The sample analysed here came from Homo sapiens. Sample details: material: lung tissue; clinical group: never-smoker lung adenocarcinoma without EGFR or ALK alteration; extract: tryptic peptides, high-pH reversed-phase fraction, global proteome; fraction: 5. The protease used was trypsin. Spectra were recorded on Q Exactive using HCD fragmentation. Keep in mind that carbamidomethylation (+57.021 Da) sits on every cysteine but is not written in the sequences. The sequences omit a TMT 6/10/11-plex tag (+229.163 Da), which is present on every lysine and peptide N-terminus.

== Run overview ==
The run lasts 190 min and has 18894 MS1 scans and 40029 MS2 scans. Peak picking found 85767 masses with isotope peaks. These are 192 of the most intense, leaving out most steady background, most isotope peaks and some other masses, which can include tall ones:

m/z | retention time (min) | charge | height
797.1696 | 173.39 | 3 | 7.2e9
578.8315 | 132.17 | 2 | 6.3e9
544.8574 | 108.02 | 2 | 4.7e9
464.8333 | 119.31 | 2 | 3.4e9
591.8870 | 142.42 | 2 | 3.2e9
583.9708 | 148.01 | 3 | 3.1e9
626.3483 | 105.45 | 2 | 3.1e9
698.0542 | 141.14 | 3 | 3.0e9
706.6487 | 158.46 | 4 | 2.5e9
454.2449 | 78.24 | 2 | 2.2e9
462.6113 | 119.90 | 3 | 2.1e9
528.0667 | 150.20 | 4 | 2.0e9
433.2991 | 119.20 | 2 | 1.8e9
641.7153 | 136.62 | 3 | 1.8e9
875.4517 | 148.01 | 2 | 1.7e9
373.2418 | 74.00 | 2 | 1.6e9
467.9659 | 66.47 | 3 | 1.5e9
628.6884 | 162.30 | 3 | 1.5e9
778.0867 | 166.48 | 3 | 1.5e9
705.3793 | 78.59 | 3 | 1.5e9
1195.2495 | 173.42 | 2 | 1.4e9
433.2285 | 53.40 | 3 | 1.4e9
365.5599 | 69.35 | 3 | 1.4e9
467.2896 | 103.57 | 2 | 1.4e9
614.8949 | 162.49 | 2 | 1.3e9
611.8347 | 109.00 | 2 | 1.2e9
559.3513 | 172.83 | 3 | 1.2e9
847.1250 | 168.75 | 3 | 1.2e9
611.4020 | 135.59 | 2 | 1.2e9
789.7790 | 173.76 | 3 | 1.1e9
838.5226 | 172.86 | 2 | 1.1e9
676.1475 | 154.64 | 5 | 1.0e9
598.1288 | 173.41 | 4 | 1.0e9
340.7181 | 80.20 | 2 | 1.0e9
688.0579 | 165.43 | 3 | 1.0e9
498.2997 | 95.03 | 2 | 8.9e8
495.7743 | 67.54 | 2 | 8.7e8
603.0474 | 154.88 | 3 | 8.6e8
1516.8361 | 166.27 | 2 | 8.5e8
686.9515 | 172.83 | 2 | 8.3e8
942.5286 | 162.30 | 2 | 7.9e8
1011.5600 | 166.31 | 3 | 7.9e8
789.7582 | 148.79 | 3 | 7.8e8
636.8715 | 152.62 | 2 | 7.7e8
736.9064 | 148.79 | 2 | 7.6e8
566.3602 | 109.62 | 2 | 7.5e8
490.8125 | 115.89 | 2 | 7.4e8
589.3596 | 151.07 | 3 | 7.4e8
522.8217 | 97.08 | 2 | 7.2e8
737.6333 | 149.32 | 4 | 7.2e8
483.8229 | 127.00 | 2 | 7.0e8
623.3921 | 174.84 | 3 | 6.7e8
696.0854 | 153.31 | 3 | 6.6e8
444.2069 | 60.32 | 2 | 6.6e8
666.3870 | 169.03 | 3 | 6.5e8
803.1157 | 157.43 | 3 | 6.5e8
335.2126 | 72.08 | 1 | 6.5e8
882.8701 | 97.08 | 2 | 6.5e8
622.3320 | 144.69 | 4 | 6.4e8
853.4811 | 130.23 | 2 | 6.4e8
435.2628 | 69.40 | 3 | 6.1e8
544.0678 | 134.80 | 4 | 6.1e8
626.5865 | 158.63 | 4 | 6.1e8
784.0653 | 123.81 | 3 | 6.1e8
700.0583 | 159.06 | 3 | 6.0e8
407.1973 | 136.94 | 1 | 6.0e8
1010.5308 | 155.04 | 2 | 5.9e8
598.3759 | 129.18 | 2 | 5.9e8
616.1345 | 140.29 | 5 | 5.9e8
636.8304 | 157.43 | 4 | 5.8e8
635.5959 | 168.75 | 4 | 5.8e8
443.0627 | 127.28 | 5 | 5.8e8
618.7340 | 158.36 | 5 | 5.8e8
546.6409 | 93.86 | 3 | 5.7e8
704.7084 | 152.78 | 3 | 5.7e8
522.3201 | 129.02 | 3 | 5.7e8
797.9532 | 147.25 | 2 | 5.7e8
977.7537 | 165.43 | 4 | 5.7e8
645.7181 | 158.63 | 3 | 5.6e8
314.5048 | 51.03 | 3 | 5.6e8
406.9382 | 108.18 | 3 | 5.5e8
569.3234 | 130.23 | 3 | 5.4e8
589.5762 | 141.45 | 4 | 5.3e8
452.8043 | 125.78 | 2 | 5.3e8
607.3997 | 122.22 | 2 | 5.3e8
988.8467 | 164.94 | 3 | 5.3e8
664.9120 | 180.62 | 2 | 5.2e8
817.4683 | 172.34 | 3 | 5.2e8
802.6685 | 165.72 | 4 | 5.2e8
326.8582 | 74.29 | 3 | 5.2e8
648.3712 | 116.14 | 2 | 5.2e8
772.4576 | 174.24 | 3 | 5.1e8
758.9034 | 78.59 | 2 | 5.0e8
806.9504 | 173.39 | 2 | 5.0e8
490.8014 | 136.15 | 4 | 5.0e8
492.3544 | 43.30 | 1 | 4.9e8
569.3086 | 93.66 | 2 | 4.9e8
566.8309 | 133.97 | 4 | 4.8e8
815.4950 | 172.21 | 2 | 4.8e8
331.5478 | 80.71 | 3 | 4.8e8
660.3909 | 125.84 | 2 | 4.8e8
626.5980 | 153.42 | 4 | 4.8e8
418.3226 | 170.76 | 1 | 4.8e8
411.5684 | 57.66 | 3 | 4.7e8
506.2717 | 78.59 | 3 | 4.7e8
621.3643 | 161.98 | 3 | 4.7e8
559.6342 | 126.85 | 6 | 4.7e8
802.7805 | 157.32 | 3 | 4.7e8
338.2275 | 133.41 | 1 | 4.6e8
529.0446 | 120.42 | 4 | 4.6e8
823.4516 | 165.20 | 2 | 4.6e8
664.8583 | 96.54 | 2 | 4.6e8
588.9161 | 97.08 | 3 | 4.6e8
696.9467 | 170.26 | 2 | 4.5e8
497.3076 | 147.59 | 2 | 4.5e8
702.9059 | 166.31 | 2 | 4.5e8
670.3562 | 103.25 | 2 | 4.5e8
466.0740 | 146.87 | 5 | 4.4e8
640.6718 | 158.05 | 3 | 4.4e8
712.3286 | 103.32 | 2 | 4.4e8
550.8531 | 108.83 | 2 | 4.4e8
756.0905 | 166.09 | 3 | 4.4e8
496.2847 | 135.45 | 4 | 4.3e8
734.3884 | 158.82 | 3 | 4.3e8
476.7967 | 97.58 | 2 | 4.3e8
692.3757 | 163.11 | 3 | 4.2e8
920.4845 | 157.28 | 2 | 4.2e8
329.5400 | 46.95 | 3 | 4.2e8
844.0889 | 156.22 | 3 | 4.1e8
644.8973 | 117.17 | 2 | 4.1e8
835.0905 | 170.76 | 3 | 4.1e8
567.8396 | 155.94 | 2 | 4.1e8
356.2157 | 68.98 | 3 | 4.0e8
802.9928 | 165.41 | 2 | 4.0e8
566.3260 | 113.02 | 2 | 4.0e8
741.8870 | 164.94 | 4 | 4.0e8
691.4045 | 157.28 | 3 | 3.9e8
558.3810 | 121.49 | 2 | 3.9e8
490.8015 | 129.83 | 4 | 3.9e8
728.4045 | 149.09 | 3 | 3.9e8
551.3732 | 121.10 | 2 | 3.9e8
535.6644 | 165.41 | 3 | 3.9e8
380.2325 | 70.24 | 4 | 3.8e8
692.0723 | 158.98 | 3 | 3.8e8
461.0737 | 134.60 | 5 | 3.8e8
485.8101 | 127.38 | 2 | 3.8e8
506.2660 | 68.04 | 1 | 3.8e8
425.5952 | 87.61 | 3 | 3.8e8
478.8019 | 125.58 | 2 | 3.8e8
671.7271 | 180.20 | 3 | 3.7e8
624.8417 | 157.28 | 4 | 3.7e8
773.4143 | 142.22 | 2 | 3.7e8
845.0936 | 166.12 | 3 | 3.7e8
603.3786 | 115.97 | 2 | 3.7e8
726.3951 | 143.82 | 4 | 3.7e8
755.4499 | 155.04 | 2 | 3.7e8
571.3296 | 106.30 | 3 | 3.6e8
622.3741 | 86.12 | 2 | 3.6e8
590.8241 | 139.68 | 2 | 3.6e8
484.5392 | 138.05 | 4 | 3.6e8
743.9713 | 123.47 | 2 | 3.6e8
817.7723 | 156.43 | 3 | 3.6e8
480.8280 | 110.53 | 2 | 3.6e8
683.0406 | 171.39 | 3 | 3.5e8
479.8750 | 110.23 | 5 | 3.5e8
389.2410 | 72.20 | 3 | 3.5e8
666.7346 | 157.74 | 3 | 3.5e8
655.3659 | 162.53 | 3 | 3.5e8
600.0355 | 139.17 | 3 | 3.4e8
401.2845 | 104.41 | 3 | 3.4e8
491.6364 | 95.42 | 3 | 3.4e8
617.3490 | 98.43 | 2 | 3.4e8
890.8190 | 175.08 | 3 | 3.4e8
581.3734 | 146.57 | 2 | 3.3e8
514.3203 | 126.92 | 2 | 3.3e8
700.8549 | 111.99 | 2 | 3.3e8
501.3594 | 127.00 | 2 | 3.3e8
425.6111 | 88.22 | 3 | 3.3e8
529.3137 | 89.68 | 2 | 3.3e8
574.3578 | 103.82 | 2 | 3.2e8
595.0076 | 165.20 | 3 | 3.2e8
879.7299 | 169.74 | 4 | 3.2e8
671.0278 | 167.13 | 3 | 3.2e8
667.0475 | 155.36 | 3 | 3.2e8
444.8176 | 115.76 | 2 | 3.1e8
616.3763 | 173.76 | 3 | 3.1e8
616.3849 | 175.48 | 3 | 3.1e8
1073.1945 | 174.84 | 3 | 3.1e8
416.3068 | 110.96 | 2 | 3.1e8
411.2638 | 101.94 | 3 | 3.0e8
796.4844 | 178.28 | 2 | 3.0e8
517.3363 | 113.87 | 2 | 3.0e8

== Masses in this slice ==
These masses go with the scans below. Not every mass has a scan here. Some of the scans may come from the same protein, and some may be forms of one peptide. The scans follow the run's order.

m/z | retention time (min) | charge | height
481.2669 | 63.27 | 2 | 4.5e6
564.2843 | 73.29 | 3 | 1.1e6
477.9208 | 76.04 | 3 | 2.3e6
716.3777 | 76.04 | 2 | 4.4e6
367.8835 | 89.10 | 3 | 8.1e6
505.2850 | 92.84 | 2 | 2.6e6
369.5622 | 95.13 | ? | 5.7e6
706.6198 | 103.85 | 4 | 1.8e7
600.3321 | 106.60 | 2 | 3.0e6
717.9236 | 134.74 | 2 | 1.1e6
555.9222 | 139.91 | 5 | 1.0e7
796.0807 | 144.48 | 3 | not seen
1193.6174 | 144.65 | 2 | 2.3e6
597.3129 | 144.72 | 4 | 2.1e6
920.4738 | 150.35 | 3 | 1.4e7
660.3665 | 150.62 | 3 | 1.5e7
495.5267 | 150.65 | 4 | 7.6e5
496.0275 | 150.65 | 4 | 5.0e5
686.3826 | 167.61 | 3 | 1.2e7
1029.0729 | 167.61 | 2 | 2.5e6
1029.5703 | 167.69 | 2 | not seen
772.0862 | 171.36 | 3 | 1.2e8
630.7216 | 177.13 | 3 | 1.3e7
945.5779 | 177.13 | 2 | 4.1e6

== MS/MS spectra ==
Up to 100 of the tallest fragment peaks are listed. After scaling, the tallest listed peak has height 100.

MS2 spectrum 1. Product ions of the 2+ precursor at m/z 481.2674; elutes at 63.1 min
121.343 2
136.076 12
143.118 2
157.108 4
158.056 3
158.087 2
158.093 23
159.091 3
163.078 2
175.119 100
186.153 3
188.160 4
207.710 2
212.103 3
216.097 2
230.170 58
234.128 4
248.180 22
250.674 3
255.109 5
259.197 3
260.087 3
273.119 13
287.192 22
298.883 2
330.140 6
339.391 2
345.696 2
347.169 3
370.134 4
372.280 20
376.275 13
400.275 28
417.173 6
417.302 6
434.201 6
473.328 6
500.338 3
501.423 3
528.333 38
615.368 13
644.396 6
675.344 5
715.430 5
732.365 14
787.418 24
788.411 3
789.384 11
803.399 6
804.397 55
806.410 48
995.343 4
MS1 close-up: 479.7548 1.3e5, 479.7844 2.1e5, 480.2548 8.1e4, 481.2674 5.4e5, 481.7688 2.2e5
What each peak is: 175.119 (y1); 347.169 (y3); 434.201 (y4); 675.344 (y6); 287.192 (b1); 400.275 (b2); 528.333 (b3); 615.368 (b4); 787.418 (b6); 157.108 (y1-H2O); 158.093 (y1-NH3); 273.119 (y2-NH3); 330.140 (y3-NH3); 417.173 (y4-NH3); 259.197 (a1); 372.280 (a2); 500.338 (a3); 216.097 (internal QS); 260.087 (internal SGD); 230.170 (whole tag)
Sequences that fit:
1. GLQSGDR (confidence 0.95)

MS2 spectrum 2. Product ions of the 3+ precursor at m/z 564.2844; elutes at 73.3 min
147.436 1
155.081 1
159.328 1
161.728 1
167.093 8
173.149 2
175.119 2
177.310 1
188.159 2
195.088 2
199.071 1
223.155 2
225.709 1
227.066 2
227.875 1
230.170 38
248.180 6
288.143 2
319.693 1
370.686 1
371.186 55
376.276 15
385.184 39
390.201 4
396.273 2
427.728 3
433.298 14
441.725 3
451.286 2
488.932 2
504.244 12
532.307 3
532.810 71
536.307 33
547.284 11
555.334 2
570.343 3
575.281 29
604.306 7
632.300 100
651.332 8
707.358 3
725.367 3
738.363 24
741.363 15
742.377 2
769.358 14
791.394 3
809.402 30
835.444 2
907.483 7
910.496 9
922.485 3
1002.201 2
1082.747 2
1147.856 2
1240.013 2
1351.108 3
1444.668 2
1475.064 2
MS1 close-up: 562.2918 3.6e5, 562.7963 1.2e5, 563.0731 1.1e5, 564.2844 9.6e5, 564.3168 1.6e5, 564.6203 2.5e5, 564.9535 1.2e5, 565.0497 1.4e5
What each peak is: 376.276 (y1); 536.307 (y2); 651.332 (y3); 738.363 (y4); 809.402 (y5); 922.485 (y6); 390.201 (b1); 504.244 (b3); 575.281 (b4); 632.300 (b5); 769.358 (b6); 385.184 (b6++); 441.725 (b7++); 791.394 (y5-H2O); 547.284 (a4); 604.306 (a5); 741.363 (a6); 167.093 (internal GH-CO); 195.088 (internal GH); 230.170 (whole tag)
Sequences that fit:
1. CGGAGHIASDCK (confidence 0.99)

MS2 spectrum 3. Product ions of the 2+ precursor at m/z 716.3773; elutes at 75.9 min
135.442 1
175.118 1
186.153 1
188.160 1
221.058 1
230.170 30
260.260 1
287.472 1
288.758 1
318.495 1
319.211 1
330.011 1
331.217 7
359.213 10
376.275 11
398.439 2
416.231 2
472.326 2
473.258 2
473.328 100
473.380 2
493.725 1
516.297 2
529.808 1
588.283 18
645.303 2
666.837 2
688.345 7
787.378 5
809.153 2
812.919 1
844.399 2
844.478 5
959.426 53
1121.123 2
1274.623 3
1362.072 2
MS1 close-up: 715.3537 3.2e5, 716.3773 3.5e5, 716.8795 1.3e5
What each peak is: 376.275 (y1); 473.328 (y2); 844.478 (y7); 359.213 (b1); 416.231 (b2); 473.258 (b3); 588.283 (b4); 645.303 (b5); 787.378 (b7); 844.399 (b8); 959.426 (b9); 331.217 (a1); 230.170 (whole tag)
Sequences that fit:
1. EGGDGAAGDPK (confidence 0.99)

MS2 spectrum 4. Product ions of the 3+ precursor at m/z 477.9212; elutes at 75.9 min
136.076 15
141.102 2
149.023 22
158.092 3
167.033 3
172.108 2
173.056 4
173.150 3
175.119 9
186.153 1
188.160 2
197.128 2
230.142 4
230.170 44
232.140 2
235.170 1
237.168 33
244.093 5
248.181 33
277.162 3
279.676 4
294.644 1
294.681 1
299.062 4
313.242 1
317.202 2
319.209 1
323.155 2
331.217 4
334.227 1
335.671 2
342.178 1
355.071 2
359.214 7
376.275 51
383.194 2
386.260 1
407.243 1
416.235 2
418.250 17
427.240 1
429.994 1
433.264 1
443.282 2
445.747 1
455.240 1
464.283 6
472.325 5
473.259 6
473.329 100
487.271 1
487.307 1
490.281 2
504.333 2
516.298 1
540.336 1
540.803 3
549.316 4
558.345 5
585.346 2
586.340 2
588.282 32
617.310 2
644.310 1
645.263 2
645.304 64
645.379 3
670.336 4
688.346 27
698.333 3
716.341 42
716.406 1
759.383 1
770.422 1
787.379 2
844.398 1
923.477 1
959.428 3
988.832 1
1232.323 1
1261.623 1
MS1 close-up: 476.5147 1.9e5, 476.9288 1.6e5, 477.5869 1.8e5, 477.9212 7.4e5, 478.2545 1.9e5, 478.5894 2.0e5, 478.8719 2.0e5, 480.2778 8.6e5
The same neutral mass as scan 3, in a different charge state and at about the same time. Shared peaks include that scan's b3, b4, b5, b7, b8, b9, y1 and y2.
What each peak is: 376.275 (y1); 473.329 (y2); 237.168 (y2++); 294.681 (y3++); 645.379 (y4); 359.214 (b1); 416.235 (b2); 473.259 (b3); 588.282 (b4); 645.304 (b5); 716.341 (b6); 787.379 (b7); 844.398 (b8); 959.428 (b9); 770.422 (y6-NH3); 455.240 (b3-H2O); 698.333 (b6-H2O); 331.217 (a1); 617.310 (a5); 688.346 (a6); 759.383 (a7); 173.056 (internal GD); 244.093 (internal DGA); 230.170 (whole tag)
Sequences that fit:
1. EGGDGAAGDPK (confidence 0.99)

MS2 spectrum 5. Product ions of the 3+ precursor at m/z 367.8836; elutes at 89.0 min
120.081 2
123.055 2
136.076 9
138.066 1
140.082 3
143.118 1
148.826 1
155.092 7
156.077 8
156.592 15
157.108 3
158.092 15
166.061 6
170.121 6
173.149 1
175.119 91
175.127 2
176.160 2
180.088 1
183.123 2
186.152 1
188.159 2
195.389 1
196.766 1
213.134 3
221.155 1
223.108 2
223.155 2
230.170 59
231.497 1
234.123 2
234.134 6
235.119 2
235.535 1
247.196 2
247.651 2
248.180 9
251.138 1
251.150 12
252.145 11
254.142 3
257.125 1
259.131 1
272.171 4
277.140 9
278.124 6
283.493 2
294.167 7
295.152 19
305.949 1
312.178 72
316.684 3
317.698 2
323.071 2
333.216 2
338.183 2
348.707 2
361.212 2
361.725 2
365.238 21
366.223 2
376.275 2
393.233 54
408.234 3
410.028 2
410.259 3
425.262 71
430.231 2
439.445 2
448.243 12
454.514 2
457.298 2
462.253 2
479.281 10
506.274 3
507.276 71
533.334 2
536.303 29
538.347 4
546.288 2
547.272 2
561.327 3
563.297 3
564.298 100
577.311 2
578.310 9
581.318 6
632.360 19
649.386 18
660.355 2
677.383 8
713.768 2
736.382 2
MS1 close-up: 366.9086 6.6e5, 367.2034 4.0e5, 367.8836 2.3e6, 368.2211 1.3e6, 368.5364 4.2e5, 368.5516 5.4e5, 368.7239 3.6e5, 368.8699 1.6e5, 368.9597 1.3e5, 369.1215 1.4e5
What each peak is: 175.119 (y1); 312.178 (y2); 156.592 (y2++); 425.262 (y3); 213.134 (y3++); 538.347 (y4); 393.233 (b1); 507.276 (b2); 564.298 (b3); 677.383 (b4); 157.108 (y1-H2O); 158.092 (y1-NH3); 294.167 (y2-H2O); 295.152 (y2-NH3); 408.234 (y3-NH3); 546.288 (b3-H2O); 547.272 (b3-NH3); 660.355 (b4-NH3); 365.238 (a1); 479.281 (a2); 536.303 (a3); 649.386 (a4); 223.155 (internal IH-CO); 251.150 (internal IH); 136.076 (immonium Y); 230.170 (whole tag)
Sequences that fit:
1. YNGLIHR (confidence 0.99)

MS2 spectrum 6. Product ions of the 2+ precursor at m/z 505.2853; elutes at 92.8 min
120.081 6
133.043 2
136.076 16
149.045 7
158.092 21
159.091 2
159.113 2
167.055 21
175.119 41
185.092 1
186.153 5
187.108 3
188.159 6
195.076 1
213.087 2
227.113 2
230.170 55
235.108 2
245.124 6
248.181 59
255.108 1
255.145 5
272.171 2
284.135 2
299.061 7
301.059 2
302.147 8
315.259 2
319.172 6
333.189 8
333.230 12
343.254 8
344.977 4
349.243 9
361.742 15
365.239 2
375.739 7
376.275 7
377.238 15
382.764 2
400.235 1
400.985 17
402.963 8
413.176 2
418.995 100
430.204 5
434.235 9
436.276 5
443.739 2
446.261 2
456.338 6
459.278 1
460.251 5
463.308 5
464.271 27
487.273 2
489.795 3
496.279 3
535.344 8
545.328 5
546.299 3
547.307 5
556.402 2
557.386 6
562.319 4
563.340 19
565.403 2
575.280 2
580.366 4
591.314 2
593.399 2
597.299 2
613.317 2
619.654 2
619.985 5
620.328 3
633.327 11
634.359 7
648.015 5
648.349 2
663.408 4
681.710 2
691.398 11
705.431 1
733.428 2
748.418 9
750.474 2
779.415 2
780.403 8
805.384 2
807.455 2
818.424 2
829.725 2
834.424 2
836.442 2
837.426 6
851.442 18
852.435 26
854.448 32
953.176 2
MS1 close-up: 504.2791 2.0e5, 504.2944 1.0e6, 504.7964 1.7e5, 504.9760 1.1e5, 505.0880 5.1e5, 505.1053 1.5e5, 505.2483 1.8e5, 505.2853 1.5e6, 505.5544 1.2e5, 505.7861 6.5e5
What each peak is: 175.119 (y1); 319.172 (y3); 546.299 (y5); 633.327 (y6); 377.238 (b1); 464.271 (b2); 563.340 (b3); 691.398 (b4); 748.418 (b5); 158.092 (y1-NH3); 245.124 (y2-NH3); 302.147 (y3-NH3); 430.204 (y4-NH3); 446.261 (b2-H2O); 545.328 (b3-H2O); 818.424 (b6-NH3); 349.243 (a1); 436.276 (a2); 535.344 (a3); 496.279 (precursor-H2O++); 120.081 (immonium F); 230.170 (whole tag)
Sequences that fit:
1. FSVQGSR (confidence 0.99)

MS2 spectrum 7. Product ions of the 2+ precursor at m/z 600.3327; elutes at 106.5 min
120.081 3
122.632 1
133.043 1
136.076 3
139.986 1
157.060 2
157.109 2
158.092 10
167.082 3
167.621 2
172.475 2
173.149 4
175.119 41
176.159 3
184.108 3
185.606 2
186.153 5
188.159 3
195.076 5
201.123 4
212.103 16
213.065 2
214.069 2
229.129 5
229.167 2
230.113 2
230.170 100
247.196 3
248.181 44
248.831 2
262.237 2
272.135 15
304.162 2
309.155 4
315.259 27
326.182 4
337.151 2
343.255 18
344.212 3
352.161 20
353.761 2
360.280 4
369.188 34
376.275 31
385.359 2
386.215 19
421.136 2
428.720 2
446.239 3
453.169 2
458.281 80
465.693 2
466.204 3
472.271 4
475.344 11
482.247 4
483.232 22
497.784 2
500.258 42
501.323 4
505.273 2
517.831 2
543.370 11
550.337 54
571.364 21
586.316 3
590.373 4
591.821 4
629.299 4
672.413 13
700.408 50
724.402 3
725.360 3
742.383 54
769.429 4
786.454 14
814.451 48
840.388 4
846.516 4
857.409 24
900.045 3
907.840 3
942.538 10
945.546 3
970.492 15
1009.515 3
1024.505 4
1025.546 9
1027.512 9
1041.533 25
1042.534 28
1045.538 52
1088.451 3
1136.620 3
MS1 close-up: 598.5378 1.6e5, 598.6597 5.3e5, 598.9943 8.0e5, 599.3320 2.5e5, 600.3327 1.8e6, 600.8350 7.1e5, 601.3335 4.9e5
What each peak is: 175.119 (y1); 386.215 (y3); 500.258 (y4); 629.299 (y5); 742.383 (y6); 857.409 (y7); 343.255 (b1); 458.281 (b2); 571.364 (b3); 700.408 (b4); 814.451 (b5); 1025.546 (b7); 157.109 (y1-H2O); 158.092 (y1-NH3); 272.135 (y2-NH3); 369.188 (y3-NH3); 482.247 (y4-H2O); 483.232 (y4-NH3); 725.360 (y6-NH3); 840.388 (y7-NH3); 315.259 (a1); 543.370 (a3); 672.413 (a4); 786.454 (a5); 591.821 (precursor-NH3++); 184.108 (internal NP-CO); 212.103 (internal NP); 230.170 (whole tag)
Sequences that fit:
1. IDIENPNR (confidence 0.99)

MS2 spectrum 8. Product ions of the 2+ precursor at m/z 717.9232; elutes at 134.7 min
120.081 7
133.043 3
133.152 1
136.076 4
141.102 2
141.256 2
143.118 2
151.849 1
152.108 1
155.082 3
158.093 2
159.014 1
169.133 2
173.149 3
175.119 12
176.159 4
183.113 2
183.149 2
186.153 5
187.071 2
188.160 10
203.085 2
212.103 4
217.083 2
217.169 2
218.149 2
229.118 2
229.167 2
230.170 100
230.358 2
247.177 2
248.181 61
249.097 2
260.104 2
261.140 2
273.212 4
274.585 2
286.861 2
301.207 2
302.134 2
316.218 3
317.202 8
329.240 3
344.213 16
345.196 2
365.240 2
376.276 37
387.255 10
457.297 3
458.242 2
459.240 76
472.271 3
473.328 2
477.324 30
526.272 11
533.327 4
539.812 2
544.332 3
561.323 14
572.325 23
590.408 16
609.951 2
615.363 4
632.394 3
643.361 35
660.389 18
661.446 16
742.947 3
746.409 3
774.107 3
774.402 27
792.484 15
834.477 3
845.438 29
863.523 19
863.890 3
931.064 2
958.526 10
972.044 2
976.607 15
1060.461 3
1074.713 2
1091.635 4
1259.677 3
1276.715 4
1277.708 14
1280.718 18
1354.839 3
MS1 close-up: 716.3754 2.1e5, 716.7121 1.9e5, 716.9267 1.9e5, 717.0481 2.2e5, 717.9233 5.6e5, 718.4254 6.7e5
What each peak is: 376.276 (y1); 477.324 (y2); 590.408 (y3); 661.446 (y4); 792.484 (y5); 863.523 (y6); 976.607 (y7); 1091.635 (y8); 344.213 (b1); 459.240 (b2); 572.325 (b3); 643.361 (b4); 774.402 (b5); 845.438 (b6); 958.526 (b7); 316.218 (a1); 544.332 (a3); 615.363 (a4); 746.409 (a5); 203.085 (internal AM); 229.118 (internal DI); 230.170 (whole tag)
Sequences that fit:
1. NDIAMAITK (confidence 0.99)

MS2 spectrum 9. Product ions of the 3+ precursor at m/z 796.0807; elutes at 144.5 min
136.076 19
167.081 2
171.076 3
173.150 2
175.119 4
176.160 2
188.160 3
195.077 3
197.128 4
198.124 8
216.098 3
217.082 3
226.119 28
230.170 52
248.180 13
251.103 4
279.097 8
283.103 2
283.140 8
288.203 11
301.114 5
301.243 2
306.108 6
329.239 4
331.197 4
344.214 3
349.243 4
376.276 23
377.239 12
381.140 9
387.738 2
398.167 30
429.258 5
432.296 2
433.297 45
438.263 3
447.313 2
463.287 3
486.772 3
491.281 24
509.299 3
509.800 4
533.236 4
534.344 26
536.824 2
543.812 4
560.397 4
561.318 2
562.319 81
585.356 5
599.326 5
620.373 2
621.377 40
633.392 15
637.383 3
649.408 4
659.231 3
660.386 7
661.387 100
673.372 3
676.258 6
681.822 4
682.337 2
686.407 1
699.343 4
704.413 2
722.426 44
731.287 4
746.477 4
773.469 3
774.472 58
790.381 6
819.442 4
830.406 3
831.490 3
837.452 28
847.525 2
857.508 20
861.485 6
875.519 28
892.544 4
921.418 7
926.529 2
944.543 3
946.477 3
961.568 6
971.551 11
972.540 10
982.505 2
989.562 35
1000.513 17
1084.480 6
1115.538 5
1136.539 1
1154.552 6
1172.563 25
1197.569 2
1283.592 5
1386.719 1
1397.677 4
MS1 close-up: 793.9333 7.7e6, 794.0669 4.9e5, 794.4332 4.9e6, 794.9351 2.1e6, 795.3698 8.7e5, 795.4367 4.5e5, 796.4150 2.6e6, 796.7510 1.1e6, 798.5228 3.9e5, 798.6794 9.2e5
What each peak is: 376.276 (y1); 433.297 (y2); 534.344 (y3); 621.377 (y4); 722.426 (y5); 837.452 (y6); 1000.513 (y7); 1115.538 (y8); 1172.563 (y9); 1397.677 (y11); 699.343 (y11++); 377.239 (b1); 491.281 (b2); 562.319 (b3); 661.387 (b4); 774.472 (b5); 875.519 (b6); 989.562 (b7); 1386.719 (b11); 704.413 (y5-H2O); 819.442 (y6-H2O); 982.505 (y7-H2O); 1154.552 (y9-H2O); 1283.592 (y10-NH3); 857.508 (b6-H2O); 971.551 (b7-H2O); 972.540 (b7-NH3); 349.243 (a1); 463.287 (a2); 633.392 (a4); 746.477 (a5); 847.525 (a6); 961.568 (a7); 198.124 (internal PQ-CO); 216.098 (internal TN); 217.082 (internal DT); 226.119 (internal PQ); 251.103 (internal DY-CO); 279.097 (internal DY); 283.140 (internal PQG); 301.114 (internal QGD); 398.167 (internal PQGD); 676.258 (internal PQGDYD); 136.076 (immonium Y); 230.170 (whole tag)
Sequences that fit:
1. FNAVLTNPQGDYDTSTGK (confidence 0.99)

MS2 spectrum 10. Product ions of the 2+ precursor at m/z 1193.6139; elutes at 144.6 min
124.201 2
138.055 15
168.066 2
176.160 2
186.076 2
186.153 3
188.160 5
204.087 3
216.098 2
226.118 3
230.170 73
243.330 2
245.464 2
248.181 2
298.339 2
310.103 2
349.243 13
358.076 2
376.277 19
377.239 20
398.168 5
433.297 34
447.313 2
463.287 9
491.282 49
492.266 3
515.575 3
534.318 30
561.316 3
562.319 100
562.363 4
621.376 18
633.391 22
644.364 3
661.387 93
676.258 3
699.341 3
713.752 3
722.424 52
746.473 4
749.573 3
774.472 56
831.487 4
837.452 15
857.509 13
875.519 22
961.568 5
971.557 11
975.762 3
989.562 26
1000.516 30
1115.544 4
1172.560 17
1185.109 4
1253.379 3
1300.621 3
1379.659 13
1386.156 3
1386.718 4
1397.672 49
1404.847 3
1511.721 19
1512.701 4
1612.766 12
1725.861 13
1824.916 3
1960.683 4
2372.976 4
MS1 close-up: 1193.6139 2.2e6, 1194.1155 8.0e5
The same neutral mass as scan 9, in a different charge state and at about the same time. Recurring here: scan 9's y4, y5, y6, y7, y8, y9, y11 and y11++.
What each peak is: 376.277 (y1); 433.297 (y2); 621.376 (y4); 722.424 (y5); 837.452 (y6); 1000.516 (y7); 1115.544 (y8); 1172.560 (y9); 1300.621 (y10); 1397.672 (y11); 699.341 (y11++); 1511.721 (y12); 1612.766 (y13); 1725.861 (y14); 1824.916 (y15); 377.239 (b1); 491.282 (b2); 562.319 (b3); 661.387 (b4); 774.472 (b5); 875.519 (b6); 989.562 (b7); 1386.718 (b11); 1379.659 (y11-H2O); 644.364 (b4-NH3); 857.509 (b6-H2O); 971.557 (b7-H2O); 349.243 (a1); 463.287 (a2); 534.318 (a3); 633.391 (a4); 746.473 (a5); 961.568 (a7); 1185.109 (precursor-NH3++); 216.098 (internal TN); 226.118 (internal PQ); 398.168 (internal PQGD); 676.258 (internal PQGDYD); 230.170 (whole tag)
Sequences that fit:
1. FNAVLTNPQGDYDTSTGK (confidence 0.99)

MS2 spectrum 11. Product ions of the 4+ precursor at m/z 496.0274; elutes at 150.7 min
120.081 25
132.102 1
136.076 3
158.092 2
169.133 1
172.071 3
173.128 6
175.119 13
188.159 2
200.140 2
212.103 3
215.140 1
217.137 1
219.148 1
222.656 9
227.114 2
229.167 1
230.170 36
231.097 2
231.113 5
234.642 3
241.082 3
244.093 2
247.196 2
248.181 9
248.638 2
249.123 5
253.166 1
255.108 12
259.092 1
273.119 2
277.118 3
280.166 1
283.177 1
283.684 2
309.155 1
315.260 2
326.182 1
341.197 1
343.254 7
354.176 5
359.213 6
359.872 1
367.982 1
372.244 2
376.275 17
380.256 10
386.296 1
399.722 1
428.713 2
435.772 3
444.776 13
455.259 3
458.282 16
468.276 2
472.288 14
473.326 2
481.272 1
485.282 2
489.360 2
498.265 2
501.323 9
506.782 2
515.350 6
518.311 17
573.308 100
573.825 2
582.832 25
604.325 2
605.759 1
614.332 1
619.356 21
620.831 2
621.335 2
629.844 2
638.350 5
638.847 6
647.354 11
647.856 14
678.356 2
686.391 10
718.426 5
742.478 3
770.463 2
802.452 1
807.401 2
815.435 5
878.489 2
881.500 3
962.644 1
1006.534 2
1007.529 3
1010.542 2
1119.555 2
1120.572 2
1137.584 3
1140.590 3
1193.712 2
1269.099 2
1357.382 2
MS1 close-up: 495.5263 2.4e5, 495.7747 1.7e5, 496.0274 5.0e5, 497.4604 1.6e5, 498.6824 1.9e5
What each peak is: 376.275 (y1); 380.256 (y4++); 444.776 (y5++); 518.311 (y6++); 582.832 (y7++); 647.354 (y8++); 343.254 (b1); 458.282 (b2); 573.308 (b3); 686.391 (b4); 815.435 (b5); 515.350 (y2-NH3); 742.478 (y4-NH3); 435.772 (y5-H2O++); 573.825 (y7-H2O++); 638.350 (y8-H2O++); 315.260 (a1); 231.097 (internal EE-CO); 241.082 (internal EE-H2O); 244.093 (internal EN); 249.123 (internal EF-CO); 259.092 (internal EE); 277.118 (internal EF); 120.081 (immonium F); 230.170 (whole tag); 638.847 (y8-H2O++ isotope); 647.856 (y8++ isotope)
Sequences that fit:
1. LDDIEEFENIRK with an M+2 precursor (confidence 0.99)

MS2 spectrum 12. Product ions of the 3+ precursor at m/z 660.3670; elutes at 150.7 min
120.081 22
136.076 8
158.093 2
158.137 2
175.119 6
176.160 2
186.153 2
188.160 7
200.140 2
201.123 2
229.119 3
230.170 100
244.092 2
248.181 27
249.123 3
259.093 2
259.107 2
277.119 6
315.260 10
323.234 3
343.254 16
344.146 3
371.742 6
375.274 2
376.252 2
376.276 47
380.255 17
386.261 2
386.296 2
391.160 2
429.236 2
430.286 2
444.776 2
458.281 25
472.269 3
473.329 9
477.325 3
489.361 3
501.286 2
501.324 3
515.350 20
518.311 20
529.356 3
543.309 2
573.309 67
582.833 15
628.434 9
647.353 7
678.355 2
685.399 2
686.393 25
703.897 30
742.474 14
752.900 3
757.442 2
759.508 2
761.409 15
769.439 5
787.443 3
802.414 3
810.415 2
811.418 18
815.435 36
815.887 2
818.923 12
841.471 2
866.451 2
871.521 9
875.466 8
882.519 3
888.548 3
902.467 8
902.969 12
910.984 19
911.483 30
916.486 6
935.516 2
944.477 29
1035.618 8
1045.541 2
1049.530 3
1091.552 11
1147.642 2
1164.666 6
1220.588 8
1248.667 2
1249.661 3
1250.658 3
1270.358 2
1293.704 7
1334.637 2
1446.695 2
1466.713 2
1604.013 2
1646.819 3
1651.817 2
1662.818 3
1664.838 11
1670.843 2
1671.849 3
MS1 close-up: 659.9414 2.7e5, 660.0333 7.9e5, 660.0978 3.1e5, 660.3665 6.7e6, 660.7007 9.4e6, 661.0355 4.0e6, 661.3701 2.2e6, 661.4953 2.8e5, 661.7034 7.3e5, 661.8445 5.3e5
What each peak is: 376.276 (y1); 323.234 (y3++); 759.508 (y4); 380.255 (y4++); 888.548 (y5); 444.776 (y5++); 1035.618 (y6); 518.311 (y6++); 1164.666 (y7); 582.833 (y7++); 1293.704 (y8); 647.353 (y8++); 703.897 (y9++); 761.409 (y10++); 818.923 (y11++); 343.254 (b1); 458.281 (b2); 573.309 (b3); 686.393 (b4); 815.435 (b5); 944.477 (b6); 1091.552 (b7); 1220.588 (b8); 1334.637 (b9); 802.414 (b11++); 515.350 (y2-NH3); 628.434 (y3-NH3); 742.474 (y4-NH3); 371.742 (y4-NH3++); 871.521 (y5-NH3); 1147.642 (y7-NH3); 752.900 (y10-NH3++); 810.415 (y11-NH3++); 315.260 (a1); 430.286 (a2); 787.443 (a5); 916.486 (a6); 201.123 (internal DI-CO); 229.119 (internal DI); 244.092 (internal EN); 249.123 (internal EF-CO); 259.093 (internal EE); 259.107 (internal EF-H2O); 277.119 (internal EF); 344.146 (internal DDI); 391.160 (internal FEN); 120.081 (immonium F); 230.170 (whole tag)
Sequences that fit:
1. LDDIEEFENIRK (confidence 0.99)

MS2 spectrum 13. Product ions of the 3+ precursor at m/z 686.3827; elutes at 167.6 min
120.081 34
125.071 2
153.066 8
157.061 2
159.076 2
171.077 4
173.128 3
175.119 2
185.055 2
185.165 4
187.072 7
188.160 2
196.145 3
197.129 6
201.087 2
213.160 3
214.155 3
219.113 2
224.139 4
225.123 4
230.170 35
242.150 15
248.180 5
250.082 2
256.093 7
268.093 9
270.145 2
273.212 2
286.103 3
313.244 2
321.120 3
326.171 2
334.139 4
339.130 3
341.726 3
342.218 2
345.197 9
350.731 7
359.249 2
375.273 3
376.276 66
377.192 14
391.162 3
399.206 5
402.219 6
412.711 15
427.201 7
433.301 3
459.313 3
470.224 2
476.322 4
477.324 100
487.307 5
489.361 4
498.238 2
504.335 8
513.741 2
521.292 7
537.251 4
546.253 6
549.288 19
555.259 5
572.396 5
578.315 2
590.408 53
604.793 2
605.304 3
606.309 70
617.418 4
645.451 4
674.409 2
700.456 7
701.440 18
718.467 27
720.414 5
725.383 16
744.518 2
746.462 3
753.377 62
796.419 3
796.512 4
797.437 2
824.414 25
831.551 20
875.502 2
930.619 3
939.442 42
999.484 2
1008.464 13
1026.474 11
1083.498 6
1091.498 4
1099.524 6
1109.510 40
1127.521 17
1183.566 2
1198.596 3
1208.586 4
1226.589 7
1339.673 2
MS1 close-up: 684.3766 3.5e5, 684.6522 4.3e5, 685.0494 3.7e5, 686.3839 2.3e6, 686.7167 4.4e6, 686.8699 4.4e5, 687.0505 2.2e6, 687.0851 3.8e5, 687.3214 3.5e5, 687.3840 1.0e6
What each peak is: 376.276 (y1); 477.324 (y2); 590.408 (y3); 718.467 (y4); 831.551 (y5); 930.619 (y6); 345.197 (b1); 402.219 (b2); 549.288 (b3); 606.309 (b4); 753.377 (b5); 824.414 (b6); 939.442 (b7); 1026.474 (b8); 1127.521 (b9); 1226.589 (b10); 1339.673 (b11); 359.249 (y1-NH3); 459.313 (y2-H2O); 572.396 (y3-H2O); 700.456 (y4-H2O); 701.440 (y4-NH3); 350.731 (y4-H2O++); 1008.464 (b8-H2O); 1109.510 (b9-H2O); 1208.586 (b10-H2O); 521.292 (a3); 578.315 (a4); 725.383 (a5); 796.419 (a6); 1099.524 (a9); 1198.596 (a10); 159.076 (internal AD-CO); 185.165 (internal VL-CO); 187.072 (internal AD); 213.160 (internal VL); 214.155 (internal LQ-CO); 219.113 (internal FA); 242.150 (internal LQ); 334.139 (internal FAD); 391.162 (internal GFAD); 120.081 (immonium F); 230.170 (whole tag)
Sequences that fit:
1. DGFGFADSTVLQLTK (confidence 0.99)

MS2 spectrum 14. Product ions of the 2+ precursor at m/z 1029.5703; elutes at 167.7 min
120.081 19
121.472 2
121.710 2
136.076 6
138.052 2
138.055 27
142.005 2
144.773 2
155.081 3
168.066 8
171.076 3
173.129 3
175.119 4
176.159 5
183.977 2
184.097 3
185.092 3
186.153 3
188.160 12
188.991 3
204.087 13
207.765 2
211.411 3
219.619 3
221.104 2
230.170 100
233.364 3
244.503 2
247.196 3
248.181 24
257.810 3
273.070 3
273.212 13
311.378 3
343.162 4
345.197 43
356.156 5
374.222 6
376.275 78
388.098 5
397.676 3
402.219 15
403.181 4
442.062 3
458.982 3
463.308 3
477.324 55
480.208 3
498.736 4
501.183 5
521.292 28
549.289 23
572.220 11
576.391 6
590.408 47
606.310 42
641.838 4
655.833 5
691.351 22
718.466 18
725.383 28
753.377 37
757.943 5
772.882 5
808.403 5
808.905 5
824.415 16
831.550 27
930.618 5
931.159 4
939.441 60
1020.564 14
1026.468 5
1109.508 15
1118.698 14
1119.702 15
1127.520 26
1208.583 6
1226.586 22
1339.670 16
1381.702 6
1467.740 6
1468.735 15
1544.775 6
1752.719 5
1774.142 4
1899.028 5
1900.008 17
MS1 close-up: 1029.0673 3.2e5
What each peak is: 376.275 (y1); 477.324 (y2); 590.408 (y3); 718.466 (y4); 831.550 (y5); 930.618 (y6); 1118.698 (y8); 345.197 (b1); 402.219 (b2); 549.289 (b3); 606.310 (b4); 753.377 (b5); 824.415 (b6); 939.441 (b7); 1026.468 (b8); 1127.520 (b9); 1226.586 (b10); 1339.670 (b11); 1467.740 (b12); 1109.508 (b9-H2O); 1208.583 (b10-H2O); 374.222 (a2); 521.292 (a3); 725.383 (a5); 1020.564 (precursor-NH3++); 403.181 (internal DSTV); 120.081 (immonium F); 230.170 (whole tag); 1119.702 (y8 isotope); 1468.735 (b12 isotope)
Sequences that fit:
1. DGFGFADSTVLQLTK with an M+1 precursor (confidence 0.99)

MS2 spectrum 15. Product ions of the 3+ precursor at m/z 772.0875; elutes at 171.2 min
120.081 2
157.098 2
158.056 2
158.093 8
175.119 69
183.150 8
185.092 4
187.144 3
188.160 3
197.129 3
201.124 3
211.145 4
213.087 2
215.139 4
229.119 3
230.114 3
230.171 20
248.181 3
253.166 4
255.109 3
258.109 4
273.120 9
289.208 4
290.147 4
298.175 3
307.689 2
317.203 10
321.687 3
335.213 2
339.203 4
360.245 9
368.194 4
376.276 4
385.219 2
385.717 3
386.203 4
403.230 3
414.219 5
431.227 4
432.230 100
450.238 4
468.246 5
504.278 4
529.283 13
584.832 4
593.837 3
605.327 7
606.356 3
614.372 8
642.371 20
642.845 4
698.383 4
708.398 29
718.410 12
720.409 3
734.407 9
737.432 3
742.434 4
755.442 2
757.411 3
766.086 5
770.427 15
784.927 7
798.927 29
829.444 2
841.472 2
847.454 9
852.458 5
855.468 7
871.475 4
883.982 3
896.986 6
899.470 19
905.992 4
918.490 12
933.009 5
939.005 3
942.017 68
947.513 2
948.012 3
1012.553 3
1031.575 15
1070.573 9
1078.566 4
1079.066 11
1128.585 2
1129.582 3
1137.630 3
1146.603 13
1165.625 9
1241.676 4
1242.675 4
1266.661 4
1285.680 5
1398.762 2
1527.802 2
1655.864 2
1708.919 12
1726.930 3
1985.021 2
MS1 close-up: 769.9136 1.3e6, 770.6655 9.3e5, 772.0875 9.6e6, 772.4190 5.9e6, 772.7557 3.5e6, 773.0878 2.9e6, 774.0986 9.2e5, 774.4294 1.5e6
What each peak is: 175.119 (y1); 290.147 (y2); 403.230 (y3); 504.278 (y4); 605.327 (y5); 718.410 (y6); 847.454 (y7); 918.490 (y8); 1031.575 (y9); 1146.603 (y10); 708.398 (y12++); 942.017 (y16++); 317.203 (b1); 432.230 (b2); 529.283 (b3); 642.371 (b4); 770.427 (b5); 899.470 (b6); 1012.553 (b7); 584.832 (b8++); 734.407 (b11++); 798.927 (b12++); 855.468 (b13++); 905.992 (b14++); 1070.573 (b17++); 158.093 (y1-NH3); 273.120 (y2-NH3); 385.219 (y3-H2O); 386.203 (y3-NH3); 829.444 (y7-H2O); 1128.585 (y10-H2O); 1129.582 (y10-NH3); 1285.680 (y11-NH3); 642.845 (y11-H2O++); 1398.762 (y12-NH3); 1527.802 (y13-NH3); 1655.864 (y14-NH3); 933.009 (y16-H2O++); 414.219 (b2-H2O); 1266.661 (b9-NH3); 896.986 (b14-H2O++); 947.513 (b15-H2O++); 948.012 (b15-NH3++); 289.208 (a1); 614.372 (a4); 742.434 (a5); 871.475 (a6); 766.086 (precursor-H2O+++); 183.150 (internal PI-CO); 185.092 (internal DP-CO); 187.144 (internal IT-CO); 197.129 (internal IT-H2O); 201.124 (internal DL-CO); 211.145 (internal PI); 213.087 (internal DP); 215.139 (internal IT); 229.119 (internal DL); 230.114 (internal QE-CO); 258.109 (internal QE); 339.203 (internal PIQ); 468.246 (internal PIQE); 737.432 (internal PIQEIR); 230.171 (whole tag)
Sequences that fit:
1. SDPIQEIRDLAEITTLDR (confidence 0.99)

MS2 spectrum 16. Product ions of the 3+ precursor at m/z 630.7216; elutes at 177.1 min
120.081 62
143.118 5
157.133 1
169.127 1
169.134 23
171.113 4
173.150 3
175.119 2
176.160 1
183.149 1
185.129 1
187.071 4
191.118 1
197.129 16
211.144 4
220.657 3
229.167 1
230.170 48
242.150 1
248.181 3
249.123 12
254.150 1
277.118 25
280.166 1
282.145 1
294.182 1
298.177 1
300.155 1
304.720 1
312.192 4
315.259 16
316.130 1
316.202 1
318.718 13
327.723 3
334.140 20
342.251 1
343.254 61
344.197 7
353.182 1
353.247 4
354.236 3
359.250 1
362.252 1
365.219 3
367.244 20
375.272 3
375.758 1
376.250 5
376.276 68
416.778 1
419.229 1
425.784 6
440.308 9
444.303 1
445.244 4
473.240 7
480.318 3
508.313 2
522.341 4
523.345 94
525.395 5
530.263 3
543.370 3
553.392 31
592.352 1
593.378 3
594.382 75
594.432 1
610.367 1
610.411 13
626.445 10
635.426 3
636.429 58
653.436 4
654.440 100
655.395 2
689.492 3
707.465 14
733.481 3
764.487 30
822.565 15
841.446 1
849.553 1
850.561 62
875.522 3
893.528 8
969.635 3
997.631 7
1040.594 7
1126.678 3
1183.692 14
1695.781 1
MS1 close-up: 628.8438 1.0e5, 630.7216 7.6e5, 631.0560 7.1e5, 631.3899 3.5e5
What each peak is: 376.276 (y1); 523.345 (y2); 594.382 (y3); 707.465 (y4); 354.236 (y4++); 764.487 (y5); 893.528 (y6); 1040.594 (y7); 343.254 (b1); 440.308 (b2); 553.392 (b3); 654.440 (b4); 850.561 (b6); 997.631 (b7); 1126.678 (b8); 1183.692 (b9); 359.250 (y1-NH3); 875.522 (y6-H2O); 636.429 (b4-H2O); 733.481 (b5-H2O); 315.259 (a1); 525.395 (a3); 626.445 (a4); 822.565 (a6); 969.635 (a7); 143.118 (internal GL-CO); 157.133 (internal LA-CO); 169.134 (internal PV-CO); 171.113 (internal GL); 183.149 (internal PL-CO); 185.129 (internal LA); 187.071 (internal EG); 197.129 (internal PV); 211.144 (internal PL); 242.150 (internal GLA); 249.123 (internal FE-CO); 277.118 (internal FE); 280.166 (internal TPV-H2O); 282.145 (internal EGL-H2O); 294.182 (internal PLT-H2O); 298.177 (internal TPV); 300.155 (internal EGL); 312.192 (internal PLT); 316.130 (internal FEG-H2O); 334.140 (internal FEG); 344.197 (internal PVF); 445.244 (internal TPVF); 473.240 (internal PVFE); 508.313 (internal PLTPV); 530.263 (internal PVFEG); 120.081 (immonium F); 230.170 (whole tag)
Sequences that fit:
1. LPLTPVFEGLAFK (confidence 0.99)

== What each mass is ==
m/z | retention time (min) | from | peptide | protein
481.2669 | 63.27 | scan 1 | GLQSGDR | AOC3
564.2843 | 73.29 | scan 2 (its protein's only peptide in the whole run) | CGGAGHIASDCK | SF1 (rests on one peptide)
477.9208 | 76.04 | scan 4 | EGGDGAAGDPK | PDAP1
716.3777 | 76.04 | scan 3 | EGGDGAAGDPK | PDAP1
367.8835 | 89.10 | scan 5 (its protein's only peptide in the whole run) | YNGLIHR | RPL28 (rests on one peptide)
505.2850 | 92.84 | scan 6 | FSVQGSR | AOC3
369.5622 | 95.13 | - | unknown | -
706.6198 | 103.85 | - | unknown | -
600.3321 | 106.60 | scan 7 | IDIENPNR | PDAP1
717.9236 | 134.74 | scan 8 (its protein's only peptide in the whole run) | NDIAMAITK | NFYC (rests on one peptide)
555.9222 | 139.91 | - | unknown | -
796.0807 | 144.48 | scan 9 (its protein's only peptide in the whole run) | FNAVLTNPQGDYDTSTGK | C1QC (rests on one peptide)
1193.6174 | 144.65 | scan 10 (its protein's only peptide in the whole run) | FNAVLTNPQGDYDTSTGK | C1QC (rests on one peptide)
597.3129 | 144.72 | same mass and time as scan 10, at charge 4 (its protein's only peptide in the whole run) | FNAVLTNPQGDYDTSTGK | C1QC (rests on one peptide)
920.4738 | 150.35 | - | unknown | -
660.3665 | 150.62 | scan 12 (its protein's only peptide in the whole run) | LDDIEEFENIRK | CDC26 (rests on one peptide)
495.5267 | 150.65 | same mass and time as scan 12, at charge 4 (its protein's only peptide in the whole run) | LDDIEEFENIRK | CDC26 (rests on one peptide)
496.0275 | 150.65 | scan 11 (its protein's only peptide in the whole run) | LDDIEEFENIRK with an M+2 precursor | CDC26 (rests on one peptide)
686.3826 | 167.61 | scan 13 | DGFGFADSTVLQLTK | ENTPD5
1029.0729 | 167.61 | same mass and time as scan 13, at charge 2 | DGFGFADSTVLQLTK | ENTPD5
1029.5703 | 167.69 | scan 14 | DGFGFADSTVLQLTK with an M+1 precursor | ENTPD5
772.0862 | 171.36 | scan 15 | SDPIQEIRDLAEITTLDR | ERP44
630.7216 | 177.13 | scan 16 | LPLTPVFEGLAFK | NUP160
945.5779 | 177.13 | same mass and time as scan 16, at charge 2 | LPLTPVFEGLAFK | NUP160

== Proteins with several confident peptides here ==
- Scans 1 and 6: 2 peptides of Amine oxidase [copper-containing] 3 (AOC3, Q16853). These scans cover residues 217-223 and 323-329 of its 763 residues.
- Scans 3, 4 and 7: 2 peptides of 28 kDa heat- and acid-stable phosphoprotein (PDAP1, Q13442). These scans cover residues 42-52 and 81-88 of its 181 residues.